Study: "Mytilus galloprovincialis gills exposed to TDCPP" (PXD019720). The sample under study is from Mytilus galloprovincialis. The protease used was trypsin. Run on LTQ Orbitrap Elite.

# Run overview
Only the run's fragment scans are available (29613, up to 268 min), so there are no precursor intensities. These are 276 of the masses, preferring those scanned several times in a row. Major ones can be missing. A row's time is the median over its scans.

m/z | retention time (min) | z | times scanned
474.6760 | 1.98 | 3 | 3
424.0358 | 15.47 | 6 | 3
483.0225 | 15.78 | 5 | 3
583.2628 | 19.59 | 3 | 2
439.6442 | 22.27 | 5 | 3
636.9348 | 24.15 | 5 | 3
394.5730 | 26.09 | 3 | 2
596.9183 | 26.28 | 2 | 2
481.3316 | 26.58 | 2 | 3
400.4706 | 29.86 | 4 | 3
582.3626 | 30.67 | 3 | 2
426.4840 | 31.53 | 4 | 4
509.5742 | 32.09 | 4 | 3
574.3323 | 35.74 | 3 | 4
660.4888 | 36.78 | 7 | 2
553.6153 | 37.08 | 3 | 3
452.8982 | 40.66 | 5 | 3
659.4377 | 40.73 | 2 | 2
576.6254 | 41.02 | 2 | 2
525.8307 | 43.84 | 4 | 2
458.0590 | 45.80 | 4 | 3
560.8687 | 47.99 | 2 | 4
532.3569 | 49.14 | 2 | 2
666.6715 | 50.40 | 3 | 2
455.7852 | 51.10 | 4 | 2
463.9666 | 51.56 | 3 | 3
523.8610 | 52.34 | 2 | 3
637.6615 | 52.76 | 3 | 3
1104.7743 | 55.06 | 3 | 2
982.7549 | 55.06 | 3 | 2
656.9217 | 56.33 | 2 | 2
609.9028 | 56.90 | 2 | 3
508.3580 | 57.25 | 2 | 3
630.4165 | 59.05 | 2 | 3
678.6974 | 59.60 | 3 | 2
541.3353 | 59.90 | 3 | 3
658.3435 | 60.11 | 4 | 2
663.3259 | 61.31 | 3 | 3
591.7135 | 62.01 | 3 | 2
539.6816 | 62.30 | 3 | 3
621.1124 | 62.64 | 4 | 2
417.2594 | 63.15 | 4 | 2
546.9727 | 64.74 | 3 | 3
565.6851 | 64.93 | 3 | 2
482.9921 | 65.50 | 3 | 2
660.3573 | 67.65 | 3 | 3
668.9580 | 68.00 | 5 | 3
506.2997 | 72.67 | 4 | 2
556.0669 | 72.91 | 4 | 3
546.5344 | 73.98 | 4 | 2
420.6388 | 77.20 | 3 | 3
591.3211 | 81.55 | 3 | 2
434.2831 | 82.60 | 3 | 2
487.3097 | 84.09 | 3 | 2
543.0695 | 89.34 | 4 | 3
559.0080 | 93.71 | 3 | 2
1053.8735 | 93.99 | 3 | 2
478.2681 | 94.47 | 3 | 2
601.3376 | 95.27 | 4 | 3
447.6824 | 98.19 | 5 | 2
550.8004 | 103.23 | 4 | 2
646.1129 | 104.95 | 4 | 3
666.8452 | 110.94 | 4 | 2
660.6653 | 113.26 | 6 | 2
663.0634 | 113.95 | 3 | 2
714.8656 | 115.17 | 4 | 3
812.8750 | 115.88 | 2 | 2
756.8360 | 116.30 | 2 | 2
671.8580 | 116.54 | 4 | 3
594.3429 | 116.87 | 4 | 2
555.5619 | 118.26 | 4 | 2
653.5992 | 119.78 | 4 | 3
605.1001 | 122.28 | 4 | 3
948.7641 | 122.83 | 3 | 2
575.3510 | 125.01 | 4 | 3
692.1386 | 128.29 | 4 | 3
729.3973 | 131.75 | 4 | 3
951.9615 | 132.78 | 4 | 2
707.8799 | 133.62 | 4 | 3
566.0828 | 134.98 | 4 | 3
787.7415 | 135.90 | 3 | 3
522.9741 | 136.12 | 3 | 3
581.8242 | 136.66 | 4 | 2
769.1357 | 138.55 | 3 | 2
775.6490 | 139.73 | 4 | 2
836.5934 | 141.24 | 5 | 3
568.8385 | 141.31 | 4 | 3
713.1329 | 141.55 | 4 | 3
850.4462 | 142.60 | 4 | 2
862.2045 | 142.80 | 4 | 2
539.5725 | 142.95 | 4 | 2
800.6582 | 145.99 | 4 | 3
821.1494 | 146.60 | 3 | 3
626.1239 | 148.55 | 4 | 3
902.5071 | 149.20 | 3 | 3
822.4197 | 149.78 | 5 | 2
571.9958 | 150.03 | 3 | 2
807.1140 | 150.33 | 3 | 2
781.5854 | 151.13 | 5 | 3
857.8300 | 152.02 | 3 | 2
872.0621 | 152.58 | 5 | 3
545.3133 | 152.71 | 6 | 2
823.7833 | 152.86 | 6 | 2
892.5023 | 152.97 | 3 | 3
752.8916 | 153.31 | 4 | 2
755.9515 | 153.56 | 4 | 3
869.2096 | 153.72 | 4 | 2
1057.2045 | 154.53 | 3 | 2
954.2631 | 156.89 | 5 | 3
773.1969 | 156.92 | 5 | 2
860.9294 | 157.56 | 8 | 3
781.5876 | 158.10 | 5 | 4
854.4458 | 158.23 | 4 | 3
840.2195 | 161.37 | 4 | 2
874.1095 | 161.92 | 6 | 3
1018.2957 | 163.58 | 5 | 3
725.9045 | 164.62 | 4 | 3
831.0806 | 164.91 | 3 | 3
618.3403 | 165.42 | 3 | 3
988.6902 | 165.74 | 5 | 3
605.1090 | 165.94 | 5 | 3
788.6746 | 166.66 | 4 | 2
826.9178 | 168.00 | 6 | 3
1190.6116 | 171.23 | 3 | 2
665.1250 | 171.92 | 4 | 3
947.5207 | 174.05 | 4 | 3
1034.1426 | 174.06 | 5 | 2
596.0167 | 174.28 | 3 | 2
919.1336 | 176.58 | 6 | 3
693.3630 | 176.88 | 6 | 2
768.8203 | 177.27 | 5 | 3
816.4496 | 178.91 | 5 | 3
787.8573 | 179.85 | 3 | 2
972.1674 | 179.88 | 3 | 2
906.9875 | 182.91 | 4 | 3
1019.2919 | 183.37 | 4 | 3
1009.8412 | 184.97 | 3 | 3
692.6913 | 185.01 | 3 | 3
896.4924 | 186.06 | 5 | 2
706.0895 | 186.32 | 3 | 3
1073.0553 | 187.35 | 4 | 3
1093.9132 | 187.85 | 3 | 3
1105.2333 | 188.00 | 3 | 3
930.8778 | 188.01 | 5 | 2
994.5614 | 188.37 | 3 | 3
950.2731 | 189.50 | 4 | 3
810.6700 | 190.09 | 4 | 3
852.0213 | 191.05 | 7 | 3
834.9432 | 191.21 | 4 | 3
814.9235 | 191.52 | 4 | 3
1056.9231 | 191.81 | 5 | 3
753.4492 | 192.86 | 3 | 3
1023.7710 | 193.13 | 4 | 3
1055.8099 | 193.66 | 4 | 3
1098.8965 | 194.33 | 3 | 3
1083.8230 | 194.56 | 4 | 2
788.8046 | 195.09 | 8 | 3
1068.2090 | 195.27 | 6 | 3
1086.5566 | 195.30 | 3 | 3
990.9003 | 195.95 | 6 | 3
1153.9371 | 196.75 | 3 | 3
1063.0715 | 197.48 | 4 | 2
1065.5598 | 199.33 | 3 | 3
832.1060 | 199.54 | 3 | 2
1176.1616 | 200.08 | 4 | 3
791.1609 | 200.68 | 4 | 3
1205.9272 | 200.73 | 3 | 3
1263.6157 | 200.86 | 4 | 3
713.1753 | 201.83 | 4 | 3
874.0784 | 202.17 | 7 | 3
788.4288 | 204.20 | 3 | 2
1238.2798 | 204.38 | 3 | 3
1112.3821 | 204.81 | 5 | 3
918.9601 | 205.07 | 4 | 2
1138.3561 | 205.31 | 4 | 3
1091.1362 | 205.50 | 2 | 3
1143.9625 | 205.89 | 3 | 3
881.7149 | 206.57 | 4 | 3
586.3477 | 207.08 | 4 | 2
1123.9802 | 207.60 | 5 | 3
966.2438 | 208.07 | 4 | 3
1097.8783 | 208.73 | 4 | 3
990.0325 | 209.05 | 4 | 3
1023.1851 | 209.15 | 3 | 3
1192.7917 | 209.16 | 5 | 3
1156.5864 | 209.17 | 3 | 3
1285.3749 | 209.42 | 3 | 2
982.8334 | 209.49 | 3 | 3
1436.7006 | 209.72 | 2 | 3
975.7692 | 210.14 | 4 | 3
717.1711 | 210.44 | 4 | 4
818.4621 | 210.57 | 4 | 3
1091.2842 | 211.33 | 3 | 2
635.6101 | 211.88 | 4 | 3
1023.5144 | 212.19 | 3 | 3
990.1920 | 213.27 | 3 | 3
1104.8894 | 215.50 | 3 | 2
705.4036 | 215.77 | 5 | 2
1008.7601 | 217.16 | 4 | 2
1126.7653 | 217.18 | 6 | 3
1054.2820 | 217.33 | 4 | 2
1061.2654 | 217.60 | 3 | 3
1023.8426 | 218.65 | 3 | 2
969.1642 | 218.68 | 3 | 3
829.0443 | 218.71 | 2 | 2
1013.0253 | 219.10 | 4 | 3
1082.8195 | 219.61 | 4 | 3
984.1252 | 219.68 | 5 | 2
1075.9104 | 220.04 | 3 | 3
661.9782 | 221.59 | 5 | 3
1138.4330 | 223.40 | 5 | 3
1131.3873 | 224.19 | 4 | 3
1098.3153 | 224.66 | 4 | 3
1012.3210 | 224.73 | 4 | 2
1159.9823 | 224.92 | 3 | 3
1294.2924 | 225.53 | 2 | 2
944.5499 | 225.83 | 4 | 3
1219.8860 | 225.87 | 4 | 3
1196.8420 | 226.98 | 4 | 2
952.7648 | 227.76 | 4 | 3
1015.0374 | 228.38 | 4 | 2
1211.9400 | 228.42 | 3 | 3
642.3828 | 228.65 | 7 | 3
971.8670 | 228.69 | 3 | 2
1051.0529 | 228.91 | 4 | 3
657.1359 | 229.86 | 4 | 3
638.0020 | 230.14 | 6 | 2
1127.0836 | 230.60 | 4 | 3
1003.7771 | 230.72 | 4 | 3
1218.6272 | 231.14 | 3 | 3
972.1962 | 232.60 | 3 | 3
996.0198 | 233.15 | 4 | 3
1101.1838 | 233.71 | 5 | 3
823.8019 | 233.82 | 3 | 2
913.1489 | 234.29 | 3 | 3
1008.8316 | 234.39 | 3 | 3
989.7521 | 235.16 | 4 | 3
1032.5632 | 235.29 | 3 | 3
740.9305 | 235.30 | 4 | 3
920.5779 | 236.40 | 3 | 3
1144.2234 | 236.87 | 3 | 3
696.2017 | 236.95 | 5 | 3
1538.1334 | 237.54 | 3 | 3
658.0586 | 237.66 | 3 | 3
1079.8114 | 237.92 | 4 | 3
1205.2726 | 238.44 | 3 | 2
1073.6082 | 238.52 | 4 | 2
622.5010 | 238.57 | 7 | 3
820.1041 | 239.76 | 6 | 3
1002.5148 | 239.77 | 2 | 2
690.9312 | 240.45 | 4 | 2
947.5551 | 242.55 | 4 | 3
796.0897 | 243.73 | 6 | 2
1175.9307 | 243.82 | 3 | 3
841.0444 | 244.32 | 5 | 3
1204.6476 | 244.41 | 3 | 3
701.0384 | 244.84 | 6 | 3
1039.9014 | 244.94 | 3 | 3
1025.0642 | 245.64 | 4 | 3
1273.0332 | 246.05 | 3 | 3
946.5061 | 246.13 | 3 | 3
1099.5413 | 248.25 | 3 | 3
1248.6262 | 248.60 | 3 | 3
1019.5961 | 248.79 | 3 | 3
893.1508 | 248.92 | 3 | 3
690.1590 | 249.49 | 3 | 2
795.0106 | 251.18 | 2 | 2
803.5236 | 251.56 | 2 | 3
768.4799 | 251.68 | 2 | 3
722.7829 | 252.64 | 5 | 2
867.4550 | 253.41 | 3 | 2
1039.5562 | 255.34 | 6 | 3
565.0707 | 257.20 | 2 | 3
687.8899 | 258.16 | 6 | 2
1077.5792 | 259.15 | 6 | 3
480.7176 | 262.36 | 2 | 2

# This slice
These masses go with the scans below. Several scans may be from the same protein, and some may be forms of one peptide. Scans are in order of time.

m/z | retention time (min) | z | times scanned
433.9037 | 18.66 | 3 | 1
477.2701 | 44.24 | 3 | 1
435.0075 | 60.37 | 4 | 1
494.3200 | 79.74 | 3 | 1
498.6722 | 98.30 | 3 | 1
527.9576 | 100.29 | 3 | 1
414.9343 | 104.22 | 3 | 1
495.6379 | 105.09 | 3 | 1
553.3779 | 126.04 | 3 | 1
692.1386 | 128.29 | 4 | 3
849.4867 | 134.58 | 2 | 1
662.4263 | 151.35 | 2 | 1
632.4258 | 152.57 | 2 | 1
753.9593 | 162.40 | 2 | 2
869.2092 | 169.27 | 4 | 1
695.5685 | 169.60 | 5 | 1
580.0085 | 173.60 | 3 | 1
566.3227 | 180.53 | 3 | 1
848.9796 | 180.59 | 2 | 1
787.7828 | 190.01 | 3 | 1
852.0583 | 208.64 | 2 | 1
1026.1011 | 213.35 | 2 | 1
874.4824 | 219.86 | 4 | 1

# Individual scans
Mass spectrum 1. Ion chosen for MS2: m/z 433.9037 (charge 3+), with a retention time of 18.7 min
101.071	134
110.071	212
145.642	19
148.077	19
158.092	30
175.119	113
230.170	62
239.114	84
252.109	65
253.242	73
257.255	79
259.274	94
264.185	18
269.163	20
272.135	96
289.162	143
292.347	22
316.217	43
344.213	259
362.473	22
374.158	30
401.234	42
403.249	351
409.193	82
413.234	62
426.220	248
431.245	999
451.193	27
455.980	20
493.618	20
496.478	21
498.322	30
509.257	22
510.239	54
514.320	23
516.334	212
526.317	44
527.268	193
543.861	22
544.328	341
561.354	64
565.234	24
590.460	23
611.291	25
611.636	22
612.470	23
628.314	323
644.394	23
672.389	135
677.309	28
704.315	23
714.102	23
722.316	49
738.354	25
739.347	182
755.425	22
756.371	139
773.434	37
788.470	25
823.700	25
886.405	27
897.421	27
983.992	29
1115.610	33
Peak identities: 175.119 (y1 +R); 289.162 (y2 +N); 426.220 (y3 +H); 527.268 (y4 +T); 628.314 (y5 +T); 756.371 (y6 +Q); 344.213 (b1 +[TMT6plex]-N); 431.245 (b2 +S); 544.328 (b3 +L); 672.389 (b4 +Q); 773.434 (b5 +T); 158.092 (y1-NH3); 272.135 (y2-NH3); 409.193 (y3-NH3); 509.257 (y4-H2O); 510.239 (y4-NH3); 611.291 (y5-NH3); 739.347 (y6-NH3); 413.234 (b2-H2O); 526.317 (b3-H2O); 755.425 (b5-H2O); 316.217 (a1); 403.249 (a2); 516.334 (a3); 644.394 (a4); 239.114 (internal-TH); 252.109 (internal-HN); 101.071 (imm. Q); 110.071 (imm. H); 230.170 (tag ion)
Likeliest peptide: [TMT6plex]-NSLQTTHNR
Est. probability: 0.99
Source protein: Coiled-coil domain-containing protein 170 (MGAL_10B083858, A0A8B6BSQ3)

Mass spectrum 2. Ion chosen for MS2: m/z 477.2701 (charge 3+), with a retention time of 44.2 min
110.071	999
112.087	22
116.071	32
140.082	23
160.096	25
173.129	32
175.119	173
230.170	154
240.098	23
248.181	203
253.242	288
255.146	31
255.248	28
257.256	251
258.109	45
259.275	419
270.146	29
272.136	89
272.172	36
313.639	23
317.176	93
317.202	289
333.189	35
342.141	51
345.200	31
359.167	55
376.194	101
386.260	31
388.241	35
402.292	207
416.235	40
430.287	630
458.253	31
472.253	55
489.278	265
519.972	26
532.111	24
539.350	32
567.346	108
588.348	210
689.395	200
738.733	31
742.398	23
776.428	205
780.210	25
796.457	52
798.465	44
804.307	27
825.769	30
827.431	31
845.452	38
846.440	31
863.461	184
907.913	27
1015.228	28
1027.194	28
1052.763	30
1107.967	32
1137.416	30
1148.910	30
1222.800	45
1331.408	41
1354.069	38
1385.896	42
Peak identities: 175.119 (y1 +R); 376.194 (y3 +SN); 489.278 (y4 +I); 588.348 (y5 +V); 689.395 (y6 +T); 345.200 (y6 2+); 776.428 (y7 +S); 863.461 (y8 +S); 317.202 (b1 +[TMT6plex]-S); 430.287 (b2 +L); 567.346 (b3 +H); 272.136 (y2-NH3); 359.167 (y3-NH3); 472.253 (y4-NH3); 845.452 (y8-H2O); 846.440 (y8-NH3); 402.292 (a2); 539.350 (a3); 110.071 (imm. H); 112.087 (imm. R-NH3); 230.170 (tag ion)
Likeliest peptide: [TMT6plex]-SLHSSTVISNR
Est. probability: 0.99
Source protein: Host cell factor (MGAL_10B058571, A0A8B6EHQ5)

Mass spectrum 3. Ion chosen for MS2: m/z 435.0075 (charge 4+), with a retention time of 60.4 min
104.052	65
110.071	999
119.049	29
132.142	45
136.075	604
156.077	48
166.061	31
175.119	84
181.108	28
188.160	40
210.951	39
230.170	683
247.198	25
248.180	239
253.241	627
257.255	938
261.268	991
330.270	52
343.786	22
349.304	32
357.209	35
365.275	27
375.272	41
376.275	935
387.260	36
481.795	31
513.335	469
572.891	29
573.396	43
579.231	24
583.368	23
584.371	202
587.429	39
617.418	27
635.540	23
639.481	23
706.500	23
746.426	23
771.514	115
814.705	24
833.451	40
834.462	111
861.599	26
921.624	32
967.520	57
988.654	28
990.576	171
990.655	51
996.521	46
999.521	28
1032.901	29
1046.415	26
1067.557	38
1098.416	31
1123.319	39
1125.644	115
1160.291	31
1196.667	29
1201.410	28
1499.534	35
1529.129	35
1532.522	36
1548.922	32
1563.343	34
Peak identities: 376.275 (y1 +K[TMT6plex]); 513.335 (y2 +H); 584.371 (y3 +A); 834.462 (y5 +SY); 587.429 (b1 +[TMT6plex]-K[TMT6plex]); 990.576 (b5); 104.052 (imm. M); 110.071 (imm. H); 136.075 (imm. Y); 230.170 (tag ion)
Likeliest peptide: [TMT6plex]-K[TMT6plex]NAMSYAHK[TMT6plex]
Est. probability: 0.99
Source protein: Actin-modulator (MGAL_10B002664, A0A8B6D0L8)

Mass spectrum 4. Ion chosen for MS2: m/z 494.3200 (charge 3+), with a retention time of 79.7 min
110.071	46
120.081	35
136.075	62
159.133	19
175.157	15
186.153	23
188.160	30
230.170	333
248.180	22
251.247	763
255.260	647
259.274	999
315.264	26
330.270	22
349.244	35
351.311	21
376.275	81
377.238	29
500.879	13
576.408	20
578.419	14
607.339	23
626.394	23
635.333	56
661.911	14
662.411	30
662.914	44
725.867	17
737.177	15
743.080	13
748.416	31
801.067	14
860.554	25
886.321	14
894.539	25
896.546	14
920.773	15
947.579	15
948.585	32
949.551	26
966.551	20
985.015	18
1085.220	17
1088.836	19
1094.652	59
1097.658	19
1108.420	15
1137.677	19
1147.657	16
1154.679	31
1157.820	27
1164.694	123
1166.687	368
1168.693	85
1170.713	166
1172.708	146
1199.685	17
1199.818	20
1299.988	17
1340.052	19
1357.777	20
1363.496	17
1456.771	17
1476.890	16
Peak identities: 376.275 (y1 +K[TMT6plex]); 377.238 (b1 +[TMT6plex]-F); 635.333 (b4 +SGN); 748.416 (b5 +I); 349.244 (a1); 607.339 (a4); 120.081 (imm. F); 230.170 (tag ion)
Likeliest peptide: [TMT6plex]-FSGNIK[TMT6plex]K[TMT6plex]
Est. probability: 0.60
Competing matches: anything else [0.40]
Source protein: Fibrillin 1 (MGAL_10B052405, A0A8B6FCU4), if the peptide is right

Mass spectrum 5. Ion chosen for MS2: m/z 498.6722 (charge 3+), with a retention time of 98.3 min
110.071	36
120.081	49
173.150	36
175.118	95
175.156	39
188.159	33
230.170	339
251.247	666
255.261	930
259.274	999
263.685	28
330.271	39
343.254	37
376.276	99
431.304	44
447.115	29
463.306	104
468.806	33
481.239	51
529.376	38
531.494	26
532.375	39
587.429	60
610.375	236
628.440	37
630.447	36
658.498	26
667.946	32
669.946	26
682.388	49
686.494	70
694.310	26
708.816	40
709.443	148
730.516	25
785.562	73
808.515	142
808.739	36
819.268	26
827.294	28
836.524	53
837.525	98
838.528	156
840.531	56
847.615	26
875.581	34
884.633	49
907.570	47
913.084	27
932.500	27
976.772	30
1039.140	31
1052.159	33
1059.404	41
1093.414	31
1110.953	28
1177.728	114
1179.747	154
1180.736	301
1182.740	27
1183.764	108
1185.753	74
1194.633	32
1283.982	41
Peak identities: 376.276 (y1 +K[TMT6plex]); 463.306 (y2 +S); 610.375 (y3 +F); 709.443 (y4 +V); 808.515 (y5 +V); 907.570 (y6 +V); 587.429 (b1 +[TMT6plex]-K[TMT6plex]); 686.494 (b2 +V); 785.562 (b3 +V); 884.633 (b4 +V); 658.498 (a2); 120.081 (imm. F); 230.170 (tag ion)
Likeliest peptide: [TMT6plex]-K[TMT6plex]VVVFSK[TMT6plex]
Est. probability: 0.99
Source protein: Glutaredoxin 3 (MGAL_10B007503, A0A8B6F9G8)

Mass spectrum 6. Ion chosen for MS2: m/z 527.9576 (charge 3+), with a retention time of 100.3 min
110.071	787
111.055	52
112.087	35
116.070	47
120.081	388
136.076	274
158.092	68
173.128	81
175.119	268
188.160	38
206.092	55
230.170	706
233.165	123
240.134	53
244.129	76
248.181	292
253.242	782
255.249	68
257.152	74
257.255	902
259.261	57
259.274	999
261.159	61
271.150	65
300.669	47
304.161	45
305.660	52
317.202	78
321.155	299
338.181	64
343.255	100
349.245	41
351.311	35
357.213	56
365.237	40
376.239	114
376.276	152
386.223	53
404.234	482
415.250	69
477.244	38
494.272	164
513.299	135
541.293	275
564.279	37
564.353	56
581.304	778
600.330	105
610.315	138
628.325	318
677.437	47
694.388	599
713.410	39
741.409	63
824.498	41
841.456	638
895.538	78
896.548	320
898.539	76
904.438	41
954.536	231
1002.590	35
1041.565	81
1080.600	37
Peak identities: 175.119 (y1 +R); 338.181 (y2 +Y); 494.272 (y4 +GV); 581.304 (y5 +S); 694.388 (y6 +L); 841.456 (y7 +F); 954.536 (y8 +L); 1041.565 (y9 +S); 317.202 (b1 +[TMT6plex]-S); 404.234 (b2 +S); 541.293 (b3 +H); 271.150 (b3 2+); 628.325 (b4 +S); 741.409 (b5 +L); 158.092 (y1-NH3); 321.155 (y2-NH3); 477.244 (y4-NH3); 564.279 (y5-NH3); 386.223 (b2-H2O); 610.315 (b4-H2O); 305.660 (b4-H2O 2+); 376.239 (a2); 513.299 (a3); 600.330 (a4); 713.410 (a5); 233.165 (internal-LF-CO); 244.129 (internal-SGV); 261.159 (internal-LF); 357.213 (internal-LSGV); 110.071 (imm. H); 112.087 (imm. R-NH3); 120.081 (imm. F); 136.076 (imm. Y); 230.170 (tag ion)
Likeliest peptide: [TMT6plex]-SSHSLFLSGVYR
Est. probability: 0.99
Source protein: Coatomer subunit gamma (MGAL_10B001934, A0A8B6BSR2)

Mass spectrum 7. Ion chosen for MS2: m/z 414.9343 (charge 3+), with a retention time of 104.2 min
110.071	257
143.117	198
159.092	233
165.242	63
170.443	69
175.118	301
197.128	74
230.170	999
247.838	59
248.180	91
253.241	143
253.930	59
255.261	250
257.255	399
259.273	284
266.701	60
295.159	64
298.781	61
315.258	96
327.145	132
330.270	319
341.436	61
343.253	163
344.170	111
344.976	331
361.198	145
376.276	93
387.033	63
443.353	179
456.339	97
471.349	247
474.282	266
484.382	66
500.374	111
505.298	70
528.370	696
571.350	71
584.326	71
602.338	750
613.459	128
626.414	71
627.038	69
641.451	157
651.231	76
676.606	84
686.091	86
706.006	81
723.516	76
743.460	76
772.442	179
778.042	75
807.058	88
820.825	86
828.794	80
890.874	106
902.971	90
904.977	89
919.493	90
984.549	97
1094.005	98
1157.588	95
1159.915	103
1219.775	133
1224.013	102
Peak identities: 175.118 (y1 +R); 361.198 (y2 +W); 474.282 (y3 +I); 602.338 (y4 +Q); 772.442 (y6 +GI); 471.349 (b2 +K[TMT6plex]L); 528.370 (b3 +G); 641.451 (b4 +I); 344.170 (y2-NH3); 584.326 (y4-H2O); 330.270 (a1); 443.353 (a2); 500.374 (a3); 613.459 (a4); 159.092 (imm. W); 230.170 (tag ion)
Likeliest peptide: K[TMT6plex]LGIQIWR
Est. probability: 0.95
Source protein: Actin-modulator (MGAL_10B002664, A0A8B6D0L8)

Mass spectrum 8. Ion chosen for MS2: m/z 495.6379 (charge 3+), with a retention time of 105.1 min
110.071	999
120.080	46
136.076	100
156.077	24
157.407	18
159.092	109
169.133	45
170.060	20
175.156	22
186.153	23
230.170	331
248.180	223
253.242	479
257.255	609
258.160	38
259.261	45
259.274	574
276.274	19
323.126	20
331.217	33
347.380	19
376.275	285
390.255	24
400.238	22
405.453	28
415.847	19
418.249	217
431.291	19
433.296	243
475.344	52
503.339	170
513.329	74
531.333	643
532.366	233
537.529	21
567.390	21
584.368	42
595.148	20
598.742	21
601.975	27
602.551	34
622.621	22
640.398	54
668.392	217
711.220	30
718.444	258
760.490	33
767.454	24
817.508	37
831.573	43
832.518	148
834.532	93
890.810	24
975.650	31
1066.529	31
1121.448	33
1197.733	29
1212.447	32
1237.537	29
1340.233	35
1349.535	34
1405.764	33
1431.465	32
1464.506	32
Peak identities: 376.275 (y1 +K[TMT6plex]); 433.296 (y2 +G); 532.366 (y3 +V); 718.444 (y4 +W); 817.508 (y5 +V); 331.217 (b1 +[TMT6plex]-T); 418.249 (b2 +S); 531.333 (b3 +L); 668.392 (b4 +H); 767.454 (b5 +V); 400.238 (b2-H2O); 390.255 (a2); 503.339 (a3); 640.398 (a4); 110.071 (imm. H); 159.092 (imm. W); 230.170 (tag ion)
Likeliest peptide: [TMT6plex]-TSLHVWVGK[TMT6plex]
Est. probability: 0.99
Source protein: Actin-modulator (MGAL_10B002664, A0A8B6D0L8)

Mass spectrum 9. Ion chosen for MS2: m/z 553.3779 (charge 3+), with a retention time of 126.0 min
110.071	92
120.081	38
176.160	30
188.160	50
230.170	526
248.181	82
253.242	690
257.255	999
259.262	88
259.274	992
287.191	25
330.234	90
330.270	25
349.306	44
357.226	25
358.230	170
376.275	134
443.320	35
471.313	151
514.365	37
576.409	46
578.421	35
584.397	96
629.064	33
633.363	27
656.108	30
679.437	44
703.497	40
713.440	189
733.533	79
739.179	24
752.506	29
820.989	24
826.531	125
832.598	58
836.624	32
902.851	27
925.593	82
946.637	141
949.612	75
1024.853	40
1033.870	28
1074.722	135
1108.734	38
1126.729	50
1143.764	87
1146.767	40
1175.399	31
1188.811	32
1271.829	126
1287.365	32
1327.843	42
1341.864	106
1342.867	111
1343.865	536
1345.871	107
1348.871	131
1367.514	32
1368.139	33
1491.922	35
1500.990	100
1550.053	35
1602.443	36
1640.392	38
Peak identities: 376.275 (y1 +K[TMT6plex]); 733.533 (y2 +K[TMT6plex]); 832.598 (y3 +V); 1074.722 (y5 +EI); 358.230 (b1 +[TMT6plex]-Q); 471.313 (b2 +L); 584.397 (b3 +L); 713.440 (b4 +E); 826.531 (b5 +I); 925.593 (b6 +V); 330.234 (a1); 443.320 (a2); 230.170 (tag ion)
Likeliest peptide: [TMT6plex]-QLLEIVK[TMT6plex]K[TMT6plex]
Est. probability: 0.99
Source protein: S-adenosylmethionine synthase (MGAL_10B001377, A0A8B6BFG4)

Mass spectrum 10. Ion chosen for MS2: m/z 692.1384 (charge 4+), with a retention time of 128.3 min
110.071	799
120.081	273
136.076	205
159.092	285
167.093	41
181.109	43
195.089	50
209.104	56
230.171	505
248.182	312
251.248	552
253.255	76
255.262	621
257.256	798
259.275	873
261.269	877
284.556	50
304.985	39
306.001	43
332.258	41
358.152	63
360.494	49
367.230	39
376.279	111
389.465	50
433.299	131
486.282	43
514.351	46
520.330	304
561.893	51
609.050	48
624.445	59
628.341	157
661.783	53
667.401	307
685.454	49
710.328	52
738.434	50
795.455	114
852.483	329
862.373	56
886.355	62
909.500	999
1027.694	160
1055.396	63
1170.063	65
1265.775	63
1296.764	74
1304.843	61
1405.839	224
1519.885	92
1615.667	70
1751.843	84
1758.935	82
Peak identities: 376.279 (y1 +K[TMT6plex]); 433.299 (y2 +G); 520.330 (y3 +S); 667.401 (y4 +F); 738.434 (y5 +A); 795.455 (y6 +G); 852.483 (y7 +G); 909.500 (y8 +G); 1027.694 (b5); 514.351 (b5 2+); 1405.839 (b9); 167.093 (internal-HG-CO); 181.109 (internal-AH-CO); 195.089 (internal-HG); 209.104 (internal-AH); 358.152 (internal-GGWG); 110.071 (imm. H); 120.081 (imm. F); 136.076 (imm. Y); 159.092 (imm. W); 230.171 (tag ion)
Likeliest peptide: [TMT6plex]-K[TMT6plex]IIVDTYGGWGAHGGGAFSGK[TMT6plex]
Est. probability: 0.99
Source protein: S-adenosylmethionine synthase (MGAL_10B001377, A0A8B6BFG4)

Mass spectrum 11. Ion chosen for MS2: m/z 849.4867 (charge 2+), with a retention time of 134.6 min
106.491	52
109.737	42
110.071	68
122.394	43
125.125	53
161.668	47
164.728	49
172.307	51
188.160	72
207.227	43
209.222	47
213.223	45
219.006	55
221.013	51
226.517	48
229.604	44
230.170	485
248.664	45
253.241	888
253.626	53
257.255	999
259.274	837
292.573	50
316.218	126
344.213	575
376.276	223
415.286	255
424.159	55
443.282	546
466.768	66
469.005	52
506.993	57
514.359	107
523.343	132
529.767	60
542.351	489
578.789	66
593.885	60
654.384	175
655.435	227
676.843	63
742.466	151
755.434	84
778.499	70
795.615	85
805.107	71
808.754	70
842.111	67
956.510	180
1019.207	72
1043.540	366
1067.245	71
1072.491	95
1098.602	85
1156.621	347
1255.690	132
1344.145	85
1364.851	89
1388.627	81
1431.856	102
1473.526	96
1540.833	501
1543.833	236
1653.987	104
Peak identities: 376.276 (y1 +K[TMT6plex]); 523.343 (y2 +F); 654.384 (y3 +M); 755.434 (y4 +T); 956.510 (y7 +GGS); 1043.540 (y8 +S); 1156.621 (y9 +L); 1255.690 (y10 +V); 344.213 (b1 +[TMT6plex]-N); 443.282 (b2 +V); 542.351 (b3 +V); 655.435 (b4 +L); 742.466 (b5 +S); 316.218 (a1); 415.286 (a2); 514.359 (a3); 230.170 (tag ion)
Likeliest peptide: [TMT6plex]-NVVLSGGSTMFK[TMT6plex]
Est. probability: 0.99
Source protein: Actin-related protein 3 (MGAL_10B075823, A0A8B6HDJ4)

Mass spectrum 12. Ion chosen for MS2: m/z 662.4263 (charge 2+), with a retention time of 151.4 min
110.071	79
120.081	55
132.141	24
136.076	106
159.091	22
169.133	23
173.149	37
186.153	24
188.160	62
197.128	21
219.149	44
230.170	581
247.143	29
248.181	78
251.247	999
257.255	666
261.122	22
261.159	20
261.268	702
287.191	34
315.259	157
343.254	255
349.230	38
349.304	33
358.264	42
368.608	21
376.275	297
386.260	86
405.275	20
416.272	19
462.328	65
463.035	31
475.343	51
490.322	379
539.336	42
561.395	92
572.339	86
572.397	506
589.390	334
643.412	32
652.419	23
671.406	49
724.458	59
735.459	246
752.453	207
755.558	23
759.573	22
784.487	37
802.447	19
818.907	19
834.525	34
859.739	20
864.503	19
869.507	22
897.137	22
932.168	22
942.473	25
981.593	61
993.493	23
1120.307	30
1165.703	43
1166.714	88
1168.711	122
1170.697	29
Peak identities: 376.275 (y1 +K[TMT6plex]); 475.343 (y2 +V); 572.397 (y3 +P); 735.459 (y4 +Y); 834.525 (y5 +V); 981.593 (y6 +F); 343.254 (b1 +[TMT6plex]-L); 490.322 (b2 +F); 589.390 (b3 +V); 752.453 (b4 +Y); 358.264 (y1-H2O); 315.259 (a1); 462.328 (a2); 561.395 (a3); 724.458 (a4); 120.081 (imm. F); 136.076 (imm. Y); 230.170 (tag ion)
Likeliest peptide: [TMT6plex]-LFVYPVK[TMT6plex]
Est. probability: 0.99
Source protein: Echinoderm microtubule-associated protein-like 6 (MGAL_10B049191, A0A8B6BJR3)

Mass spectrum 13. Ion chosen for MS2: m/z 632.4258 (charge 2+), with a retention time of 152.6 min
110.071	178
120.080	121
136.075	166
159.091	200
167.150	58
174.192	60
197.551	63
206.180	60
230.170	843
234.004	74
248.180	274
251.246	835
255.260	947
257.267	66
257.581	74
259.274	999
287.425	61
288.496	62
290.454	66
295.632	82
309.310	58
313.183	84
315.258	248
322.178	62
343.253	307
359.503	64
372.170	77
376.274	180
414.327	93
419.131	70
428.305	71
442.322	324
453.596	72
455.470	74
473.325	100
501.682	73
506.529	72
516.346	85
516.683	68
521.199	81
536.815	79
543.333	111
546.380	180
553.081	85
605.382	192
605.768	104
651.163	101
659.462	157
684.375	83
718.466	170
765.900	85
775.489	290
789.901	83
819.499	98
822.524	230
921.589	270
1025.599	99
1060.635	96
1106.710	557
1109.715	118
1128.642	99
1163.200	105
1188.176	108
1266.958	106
Peak identities: 376.274 (y1 +K[TMT6plex]); 546.380 (y3 +GI); 659.462 (y4 +L); 822.524 (y5 +Y); 921.589 (y6 +V); 343.253 (b1 +[TMT6plex]-L); 442.322 (b2 +V); 605.382 (b3 +Y); 718.466 (b4 +L); 775.489 (b5 +G); 315.258 (a1); 414.327 (a2); 136.075 (imm. Y); 230.170 (tag ion)
Likeliest peptide: [TMT6plex]-LVYLGIK[TMT6plex]
Est. probability: 0.99
Source protein: Coatomer subunit gamma (MGAL_10B001934, A0A8B6BSR2)

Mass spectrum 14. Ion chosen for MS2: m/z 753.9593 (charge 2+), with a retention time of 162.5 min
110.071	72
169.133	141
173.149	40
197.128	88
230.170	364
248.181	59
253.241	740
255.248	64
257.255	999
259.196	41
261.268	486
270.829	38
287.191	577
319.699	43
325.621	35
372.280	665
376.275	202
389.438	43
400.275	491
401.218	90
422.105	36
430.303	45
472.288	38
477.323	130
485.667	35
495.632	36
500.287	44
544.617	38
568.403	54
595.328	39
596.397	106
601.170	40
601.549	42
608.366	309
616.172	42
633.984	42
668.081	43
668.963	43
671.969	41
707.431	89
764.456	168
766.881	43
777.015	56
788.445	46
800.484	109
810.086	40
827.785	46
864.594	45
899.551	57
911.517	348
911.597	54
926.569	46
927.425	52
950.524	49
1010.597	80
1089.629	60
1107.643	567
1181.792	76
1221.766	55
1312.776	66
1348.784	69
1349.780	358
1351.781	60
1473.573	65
Peak identities: 376.275 (y1 +K[TMT6plex]); 477.323 (y2 +T); 608.366 (y3 +M); 707.431 (y4 +V); 764.456 (y5 +G); 911.517 (y6 +F); 1010.597 (y7 +V); 1107.643 (y8 +P); 287.191 (b1 +[TMT6plex]-G); 400.275 (b2 +I); 596.397 (b4 +PV); 800.484 (b6 +FG); 899.551 (b7 +V); 1089.629 (y8-H2O); 259.196 (a1); 372.280 (a2); 568.403 (a4); 169.133 (internal-PV-CO); 197.128 (internal-PV); 401.218 (internal-PVFG); 500.287 (internal-PVFGV); 230.170 (tag ion)
Likeliest peptide: [TMT6plex]-GIPVFGVMTK[TMT6plex]
Est. probability: 0.75
Competing matches: anything else [0.25]

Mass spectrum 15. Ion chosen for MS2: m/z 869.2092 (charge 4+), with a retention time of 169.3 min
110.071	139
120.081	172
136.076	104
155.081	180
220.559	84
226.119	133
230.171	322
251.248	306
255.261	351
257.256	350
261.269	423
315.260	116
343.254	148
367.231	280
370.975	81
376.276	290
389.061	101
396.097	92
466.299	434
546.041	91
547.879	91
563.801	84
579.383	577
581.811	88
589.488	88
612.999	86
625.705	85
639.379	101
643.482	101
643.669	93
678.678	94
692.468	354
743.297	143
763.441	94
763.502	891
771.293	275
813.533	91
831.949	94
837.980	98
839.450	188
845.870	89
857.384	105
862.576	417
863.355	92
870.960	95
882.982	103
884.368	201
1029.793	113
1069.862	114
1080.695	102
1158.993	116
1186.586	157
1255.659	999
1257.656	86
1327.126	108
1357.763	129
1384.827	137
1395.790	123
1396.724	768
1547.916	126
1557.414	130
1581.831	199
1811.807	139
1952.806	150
Peak identities: 376.276 (y1 +K[TMT6plex]); 839.450 (y5); 1255.659 (y9); 367.231 (b1 +[TMT6plex]-H); 466.299 (b2 +V); 579.383 (b3 +I); 692.468 (b4 +L); 763.502 (b5 +A); 862.576 (b6 +V); 226.119 (internal-PGA); 110.071 (imm. H); 120.081 (imm. F); 136.076 (imm. Y); 230.171 (tag ion)
Likeliest peptide: [TMT6plex]-HVILAVPGAFTPGC[Carbamidomethyl]SMTHLPGYVSNFDK[TMT6plex]
Est. probability: 0.90
Source protein: Peroxiredoxin-5 (MGAL_10B088510, A0A8B6GKK6)

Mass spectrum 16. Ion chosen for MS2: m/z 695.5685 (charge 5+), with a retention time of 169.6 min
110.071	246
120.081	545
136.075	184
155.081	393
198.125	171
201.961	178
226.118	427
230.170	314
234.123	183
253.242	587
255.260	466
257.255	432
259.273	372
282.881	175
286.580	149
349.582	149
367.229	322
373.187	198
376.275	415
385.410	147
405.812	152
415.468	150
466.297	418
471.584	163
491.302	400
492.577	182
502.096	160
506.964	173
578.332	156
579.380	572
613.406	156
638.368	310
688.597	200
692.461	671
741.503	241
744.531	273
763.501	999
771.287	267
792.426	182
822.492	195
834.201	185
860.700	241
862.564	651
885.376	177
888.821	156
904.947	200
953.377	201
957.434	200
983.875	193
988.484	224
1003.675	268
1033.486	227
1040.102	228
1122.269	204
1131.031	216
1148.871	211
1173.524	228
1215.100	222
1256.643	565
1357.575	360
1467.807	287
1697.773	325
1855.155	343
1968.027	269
Same neutral mass as scan 15, in a different charge state and at about the same time. Shared peaks include that scan's b1, b2, b3, b4, b5, b6 and y1.
Peak identities: 376.275 (y1 +K[TMT6plex]); 491.302 (y2 +D); 638.368 (y3 +F); 367.229 (b1 +[TMT6plex]-H); 466.297 (b2 +V); 579.380 (b3 +I); 692.461 (b4 +L); 763.501 (b5 +A); 862.564 (b6 +V); 226.118 (internal-PGA); 373.187 (internal-PGAF); 110.071 (imm. H); 120.081 (imm. F); 136.075 (imm. Y); 230.170 (tag ion)
Likeliest peptide: [TMT6plex]-HVILAVPGAFTPGC[Carbamidomethyl]SMTHLPGYVSNFDK[TMT6plex]
Est. probability: 0.90
Source protein: Peroxiredoxin-5 (MGAL_10B088510, A0A8B6GKK6)

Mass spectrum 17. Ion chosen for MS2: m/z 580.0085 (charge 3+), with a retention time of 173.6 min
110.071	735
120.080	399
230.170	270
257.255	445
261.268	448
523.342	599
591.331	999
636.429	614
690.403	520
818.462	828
Peak identities: 523.342 (y2 +FK[TMT6plex]); 636.429 (y3 +L); 591.331 (b3 +[TMT6plex]-VFD); 690.403 (b4 +V); 818.462 (b5 +Q); 110.071 (imm. H); 120.080 (imm. F); 230.170 (tag ion)
Likeliest peptide: [TMT6plex]-VFDVQFHLFK[TMT6plex]
Est. probability: 0.98
Source protein: Echinoderm microtubule-associated protein-like 6 (MGAL_10B049191, A0A8B6BJR3)

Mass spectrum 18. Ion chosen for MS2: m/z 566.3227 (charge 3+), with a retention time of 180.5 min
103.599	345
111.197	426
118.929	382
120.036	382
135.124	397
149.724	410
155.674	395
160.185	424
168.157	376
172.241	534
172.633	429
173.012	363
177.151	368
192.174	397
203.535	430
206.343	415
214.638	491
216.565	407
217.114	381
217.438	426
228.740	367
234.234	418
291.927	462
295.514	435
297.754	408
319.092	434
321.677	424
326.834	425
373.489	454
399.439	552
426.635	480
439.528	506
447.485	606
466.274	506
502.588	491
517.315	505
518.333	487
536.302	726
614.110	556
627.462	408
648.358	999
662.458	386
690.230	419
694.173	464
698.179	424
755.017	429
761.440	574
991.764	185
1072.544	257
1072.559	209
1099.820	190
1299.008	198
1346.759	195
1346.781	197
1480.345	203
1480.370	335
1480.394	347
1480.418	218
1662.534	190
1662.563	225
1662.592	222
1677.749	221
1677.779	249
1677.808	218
Peak identities: 536.302 (y2 +C[Carbamidomethyl]K[TMT6plex]); 517.315 (b3 +[TMT6plex]-LSS); 648.358 (b4 +M); 761.440 (b5 +L)
Likeliest peptide: [TMT6plex]-LSSMLITWC[Carbamidomethyl]K[TMT6plex]
Est. probability: 0.90
Source protein: Sulfhydryl light chain (MGAL_10B035165, A0A8B6BHU6)

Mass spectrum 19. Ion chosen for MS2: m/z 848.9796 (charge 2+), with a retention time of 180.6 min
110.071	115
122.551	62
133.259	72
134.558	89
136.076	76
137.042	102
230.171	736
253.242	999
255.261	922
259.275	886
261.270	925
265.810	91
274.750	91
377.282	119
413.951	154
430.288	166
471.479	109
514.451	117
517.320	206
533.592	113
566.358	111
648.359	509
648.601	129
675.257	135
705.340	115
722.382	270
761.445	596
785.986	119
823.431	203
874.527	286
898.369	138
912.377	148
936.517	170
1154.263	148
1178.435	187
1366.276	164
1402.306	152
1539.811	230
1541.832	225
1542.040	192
Same neutral mass as scan 18, at another charge and at about the same time. Shared peaks include scan 18's b3, b4 and b5.
Peak identities: 722.382 (y3 +WC[Carbamidomethyl]K[TMT6plex]); 823.431 (y4 +T); 936.517 (y5 +I); 430.288 (b2 +[TMT6plex]-LS); 517.320 (b3 +S); 648.359 (b4 +M); 761.445 (b5 +L); 874.527 (b6 +I); 230.171 (tag ion)
Likeliest peptide: [TMT6plex]-LSSMLITWC[Carbamidomethyl]K[TMT6plex]
Est. probability: 0.99
Source protein: Sulfhydryl light chain (MGAL_10B035165, A0A8B6BHU6)

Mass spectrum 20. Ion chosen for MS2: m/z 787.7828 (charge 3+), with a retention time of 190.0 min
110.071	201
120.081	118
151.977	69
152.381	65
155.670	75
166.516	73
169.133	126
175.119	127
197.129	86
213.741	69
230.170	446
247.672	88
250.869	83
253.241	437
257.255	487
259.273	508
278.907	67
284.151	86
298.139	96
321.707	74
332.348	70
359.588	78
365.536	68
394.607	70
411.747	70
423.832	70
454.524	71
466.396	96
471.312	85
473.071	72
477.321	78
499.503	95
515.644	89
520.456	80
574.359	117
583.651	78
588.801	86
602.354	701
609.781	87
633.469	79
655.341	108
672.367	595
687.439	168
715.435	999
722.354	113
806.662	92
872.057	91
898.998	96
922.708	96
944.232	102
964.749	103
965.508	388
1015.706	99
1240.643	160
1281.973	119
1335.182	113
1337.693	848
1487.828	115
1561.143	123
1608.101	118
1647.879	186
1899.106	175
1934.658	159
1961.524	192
Peak identities: 175.119 (y1 +R); 672.367 (y6); 965.508 (y9 +GHV); 1240.643 (y12 +GFA); 1337.693 (y13 +P); 471.312 (b3 +[TMT6plex]-ALG); 602.354 (b4 +M); 715.435 (b5 +I); 655.341 (y6-NH3); 574.359 (a4); 687.439 (a5); 298.139 (internal-PEA); 110.071 (imm. H); 120.081 (imm. F); 230.170 (tag ion)
Likeliest peptide: [TMT6plex]-ALGMIPVLPGFAGHVPEALSR
Est. probability: 0.90
Source protein: Alpha-N-acetylglucosaminidase (MGAL_10B084829, A0A8B6D2W7)

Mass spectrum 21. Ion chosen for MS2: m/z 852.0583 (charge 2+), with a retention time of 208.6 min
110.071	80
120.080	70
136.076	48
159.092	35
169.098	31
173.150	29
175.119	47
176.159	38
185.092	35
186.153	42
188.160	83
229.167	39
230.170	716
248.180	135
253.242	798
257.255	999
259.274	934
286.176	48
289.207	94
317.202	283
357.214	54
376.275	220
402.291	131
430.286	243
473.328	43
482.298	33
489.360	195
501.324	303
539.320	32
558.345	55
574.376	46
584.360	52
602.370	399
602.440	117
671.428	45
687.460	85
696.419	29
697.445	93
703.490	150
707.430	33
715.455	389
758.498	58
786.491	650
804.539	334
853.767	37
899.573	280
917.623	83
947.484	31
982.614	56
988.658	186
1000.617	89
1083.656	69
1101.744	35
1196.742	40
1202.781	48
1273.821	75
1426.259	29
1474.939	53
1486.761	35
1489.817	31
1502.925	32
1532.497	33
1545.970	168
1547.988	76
Peak identities: 376.275 (y1 +K[TMT6plex]); 489.360 (y2 +L); 602.440 (y3 +L); 703.490 (y4 +T); 804.539 (y5 +T); 917.623 (y6 +I); 988.658 (y7 +A); 1101.744 (y8 +L); 1202.781 (y9 +T); 1273.821 (y10 +A); 317.202 (b1 +[TMT6plex]-S); 430.286 (b2 +I); 501.324 (b3 +A); 602.370 (b4 +T); 715.455 (b5 +L); 786.491 (b6 +A); 899.573 (b7 +I); 1000.617 (b8 +T); 584.360 (b4-H2O); 697.445 (b5-H2O); 982.614 (b8-H2O); 1083.656 (b9-H2O); 1196.742 (b10-H2O); 289.207 (a1); 402.291 (a2); 473.328 (a3); 574.376 (a4); 687.460 (a5); 758.498 (a6); 286.176 (internal-IAT); 357.214 (internal-ATLA); 230.170 (tag ion)
Likeliest peptide: [TMT6plex]-SIATLAITTLLK[TMT6plex]
Est. probability: 0.99
Source protein: Coatomer subunit gamma (MGAL_10B001934, A0A8B6BSR2)

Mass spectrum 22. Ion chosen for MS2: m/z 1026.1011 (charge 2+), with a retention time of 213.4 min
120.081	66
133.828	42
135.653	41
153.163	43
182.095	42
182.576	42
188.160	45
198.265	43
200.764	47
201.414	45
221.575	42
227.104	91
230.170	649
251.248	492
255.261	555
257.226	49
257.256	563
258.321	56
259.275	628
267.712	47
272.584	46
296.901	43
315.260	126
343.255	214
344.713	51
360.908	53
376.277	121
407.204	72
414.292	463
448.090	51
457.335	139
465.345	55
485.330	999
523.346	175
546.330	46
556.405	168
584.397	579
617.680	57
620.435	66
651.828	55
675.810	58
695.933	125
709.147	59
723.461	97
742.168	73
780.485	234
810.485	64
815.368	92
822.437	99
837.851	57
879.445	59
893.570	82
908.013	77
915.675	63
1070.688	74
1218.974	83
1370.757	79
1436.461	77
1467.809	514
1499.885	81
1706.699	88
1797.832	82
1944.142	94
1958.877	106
Peak identities: 376.277 (y1 +K[TMT6plex]); 523.346 (y2 +F); 723.461 (y4 +SL); 780.485 (y5 +G); 893.570 (y6 +L); 1370.757 (y10); 1467.809 (y11 +P); 343.255 (b1 +[TMT6plex]-L); 414.292 (b2 +A); 485.330 (b3 +A); 584.397 (b4 +V); 315.260 (a1); 457.335 (a3); 556.405 (a4); 227.104 (internal-PE); 120.081 (imm. F); 230.170 (tag ion)
Likeliest peptide: [TMT6plex]-LAAVPEFSNLGSLFK[TMT6plex]
Est. probability: 0.99
Source protein: Coatomer subunit gamma (MGAL_10B001934, A0A8B6BSR2)

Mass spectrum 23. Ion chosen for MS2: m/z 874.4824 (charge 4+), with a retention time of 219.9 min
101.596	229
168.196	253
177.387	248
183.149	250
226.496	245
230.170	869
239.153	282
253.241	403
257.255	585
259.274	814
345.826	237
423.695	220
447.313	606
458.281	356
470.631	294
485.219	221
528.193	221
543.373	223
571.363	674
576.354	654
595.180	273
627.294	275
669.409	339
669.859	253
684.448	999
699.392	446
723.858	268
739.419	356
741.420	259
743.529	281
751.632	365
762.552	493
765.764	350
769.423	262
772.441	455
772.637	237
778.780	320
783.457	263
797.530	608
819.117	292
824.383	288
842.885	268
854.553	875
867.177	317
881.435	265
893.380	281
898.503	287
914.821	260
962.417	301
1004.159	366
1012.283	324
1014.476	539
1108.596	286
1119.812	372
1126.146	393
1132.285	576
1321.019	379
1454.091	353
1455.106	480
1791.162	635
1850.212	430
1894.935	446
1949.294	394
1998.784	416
Peak identities: 447.313 (y2 +AK[TMT6plex]); 576.354 (y3 +E); 739.419 (y4 +Y); 1014.476 (y6 +DC[Carbamidomethyl]); 458.281 (b2 +[TMT6plex]-ID); 571.363 (b3 +I); 684.448 (b4 +I); 797.530 (b5 +L); 854.553 (b6 +G); 881.435 (y5-H2O); 543.373 (a3); 230.170 (tag ion)
Likeliest peptide: [TMT6plex]-IDIILGPVTC[Carbamidomethyl]GPK[TMT6plex]PFGFPIDC[Carbamidomethyl]YEAK[TMT6plex]
Est. probability: 0.90
Source protein: Fibrillin 1 (MGAL_10B052405, A0A8B6FCU4)

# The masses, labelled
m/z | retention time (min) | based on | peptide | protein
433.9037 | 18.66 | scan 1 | [TMT6plex]-NSLQTTHNR | Coiled-coil domain-containing protein 170 (A0A8B6BSQ3)
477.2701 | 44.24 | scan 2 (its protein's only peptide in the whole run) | [TMT6plex]-SLHSSTVISNR | Host cell factor (A0A8B6EHQ5) (rests on one peptide)
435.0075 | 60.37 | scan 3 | [TMT6plex]-K[TMT6plex]NAMSYAHK[TMT6plex] | Actin-modulator (A0A8B6D0L8)
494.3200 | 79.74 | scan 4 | [TMT6plex]-FSGNIK[TMT6plex]K[TMT6plex] (uncertain) | Fibrillin 1 (A0A8B6FCU4), if the peptide is right
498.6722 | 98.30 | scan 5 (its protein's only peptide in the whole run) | [TMT6plex]-K[TMT6plex]VVVFSK[TMT6plex] | Glutaredoxin 3 (A0A8B6F9G8) (rests on one peptide)
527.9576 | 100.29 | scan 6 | [TMT6plex]-SSHSLFLSGVYR | Coatomer subunit gamma (A0A8B6BSR2)
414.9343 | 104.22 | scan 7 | K[TMT6plex]LGIQIWR | Actin-modulator (A0A8B6D0L8)
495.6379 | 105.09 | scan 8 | [TMT6plex]-TSLHVWVGK[TMT6plex] | Actin-modulator (A0A8B6D0L8)
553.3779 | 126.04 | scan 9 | [TMT6plex]-QLLEIVK[TMT6plex]K[TMT6plex] | S-adenosylmethionine synthase (A0A8B6BFG4)
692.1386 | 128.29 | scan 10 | [TMT6plex]-K[TMT6plex]IIVDTYGGWGAHGGGAFSGK[TMT6plex] | S-adenosylmethionine synthase (A0A8B6BFG4)
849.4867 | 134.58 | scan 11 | [TMT6plex]-NVVLSGGSTMFK[TMT6plex] | Actin-related protein 3 (A0A8B6HDJ4)
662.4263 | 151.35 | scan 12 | [TMT6plex]-LFVYPVK[TMT6plex] | Echinoderm microtubule-associated protein-like 6 (A0A8B6BJR3)
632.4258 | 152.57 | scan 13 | [TMT6plex]-LVYLGIK[TMT6plex] | Coatomer subunit gamma (A0A8B6BSR2)
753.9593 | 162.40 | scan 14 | [TMT6plex]-GIPVFGVMTK[TMT6plex] (uncertain) | -
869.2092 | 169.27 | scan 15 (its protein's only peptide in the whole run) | [TMT6plex]-HVILAVPGAFTPGC[Carbamidomethyl]SMTHLPGYVSNFDK[TMT6plex] | Peroxiredoxin-5 (A0A8B6GKK6) (rests on one peptide)
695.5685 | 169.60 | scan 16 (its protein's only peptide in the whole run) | [TMT6plex]-HVILAVPGAFTPGC[Carbamidomethyl]SMTHLPGYVSNFDK[TMT6plex] | Peroxiredoxin-5 (A0A8B6GKK6) (rests on one peptide)
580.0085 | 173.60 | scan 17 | [TMT6plex]-VFDVQFHLFK[TMT6plex] | Echinoderm microtubule-associated protein-like 6 (A0A8B6BJR3)
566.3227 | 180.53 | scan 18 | [TMT6plex]-LSSMLITWC[Carbamidomethyl]K[TMT6plex] | Sulfhydryl light chain (A0A8B6BHU6)
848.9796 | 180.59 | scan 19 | [TMT6plex]-LSSMLITWC[Carbamidomethyl]K[TMT6plex] | Sulfhydryl light chain (A0A8B6BHU6)
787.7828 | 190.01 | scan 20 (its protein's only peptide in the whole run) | [TMT6plex]-ALGMIPVLPGFAGHVPEALSR | Alpha-N-acetylglucosaminidase (A0A8B6D2W7) (rests on one peptide)
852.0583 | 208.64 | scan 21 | [TMT6plex]-SIATLAITTLLK[TMT6plex] | Coatomer subunit gamma (A0A8B6BSR2)
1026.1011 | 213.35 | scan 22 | [TMT6plex]-LAAVPEFSNLGSLFK[TMT6plex] | Coatomer subunit gamma (A0A8B6BSR2)
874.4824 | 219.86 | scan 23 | [TMT6plex]-IDIILGPVTC[Carbamidomethyl]GPK[TMT6plex]PFGFPIDC[Carbamidomethyl]YEAK[TMT6plex] | Fibrillin 1 (A0A8B6FCU4)

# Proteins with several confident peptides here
- Scans 3, 7 and 8: 3 peptides of Actin-modulator (MGAL_10B002664, A0A8B6D0L8). These scans cover residues 45-52, 313-321 and 329-337 of its 367 residues.
- Scans 6, 13, 21 and 22: 4 peptides of Coatomer subunit gamma (MGAL_10B001934, A0A8B6BSR2). These scans cover residues 87-93, 339-350, 617-631 and 823-834 of its 874 residues.
- Scans 9 and 10: 2 peptides of S-adenosylmethionine synthase (MGAL_10B001377, A0A8B6BFG4). These scans cover residues 281-301 and 360-367 of its 411 residues.
- Scans 12 and 17: 2 peptides of Echinoderm microtubule-associated protein-like 6 (MGAL_10B049191, A0A8B6BJR3). These scans cover residues 34-43 and 1096-1102 of its 1720 residues.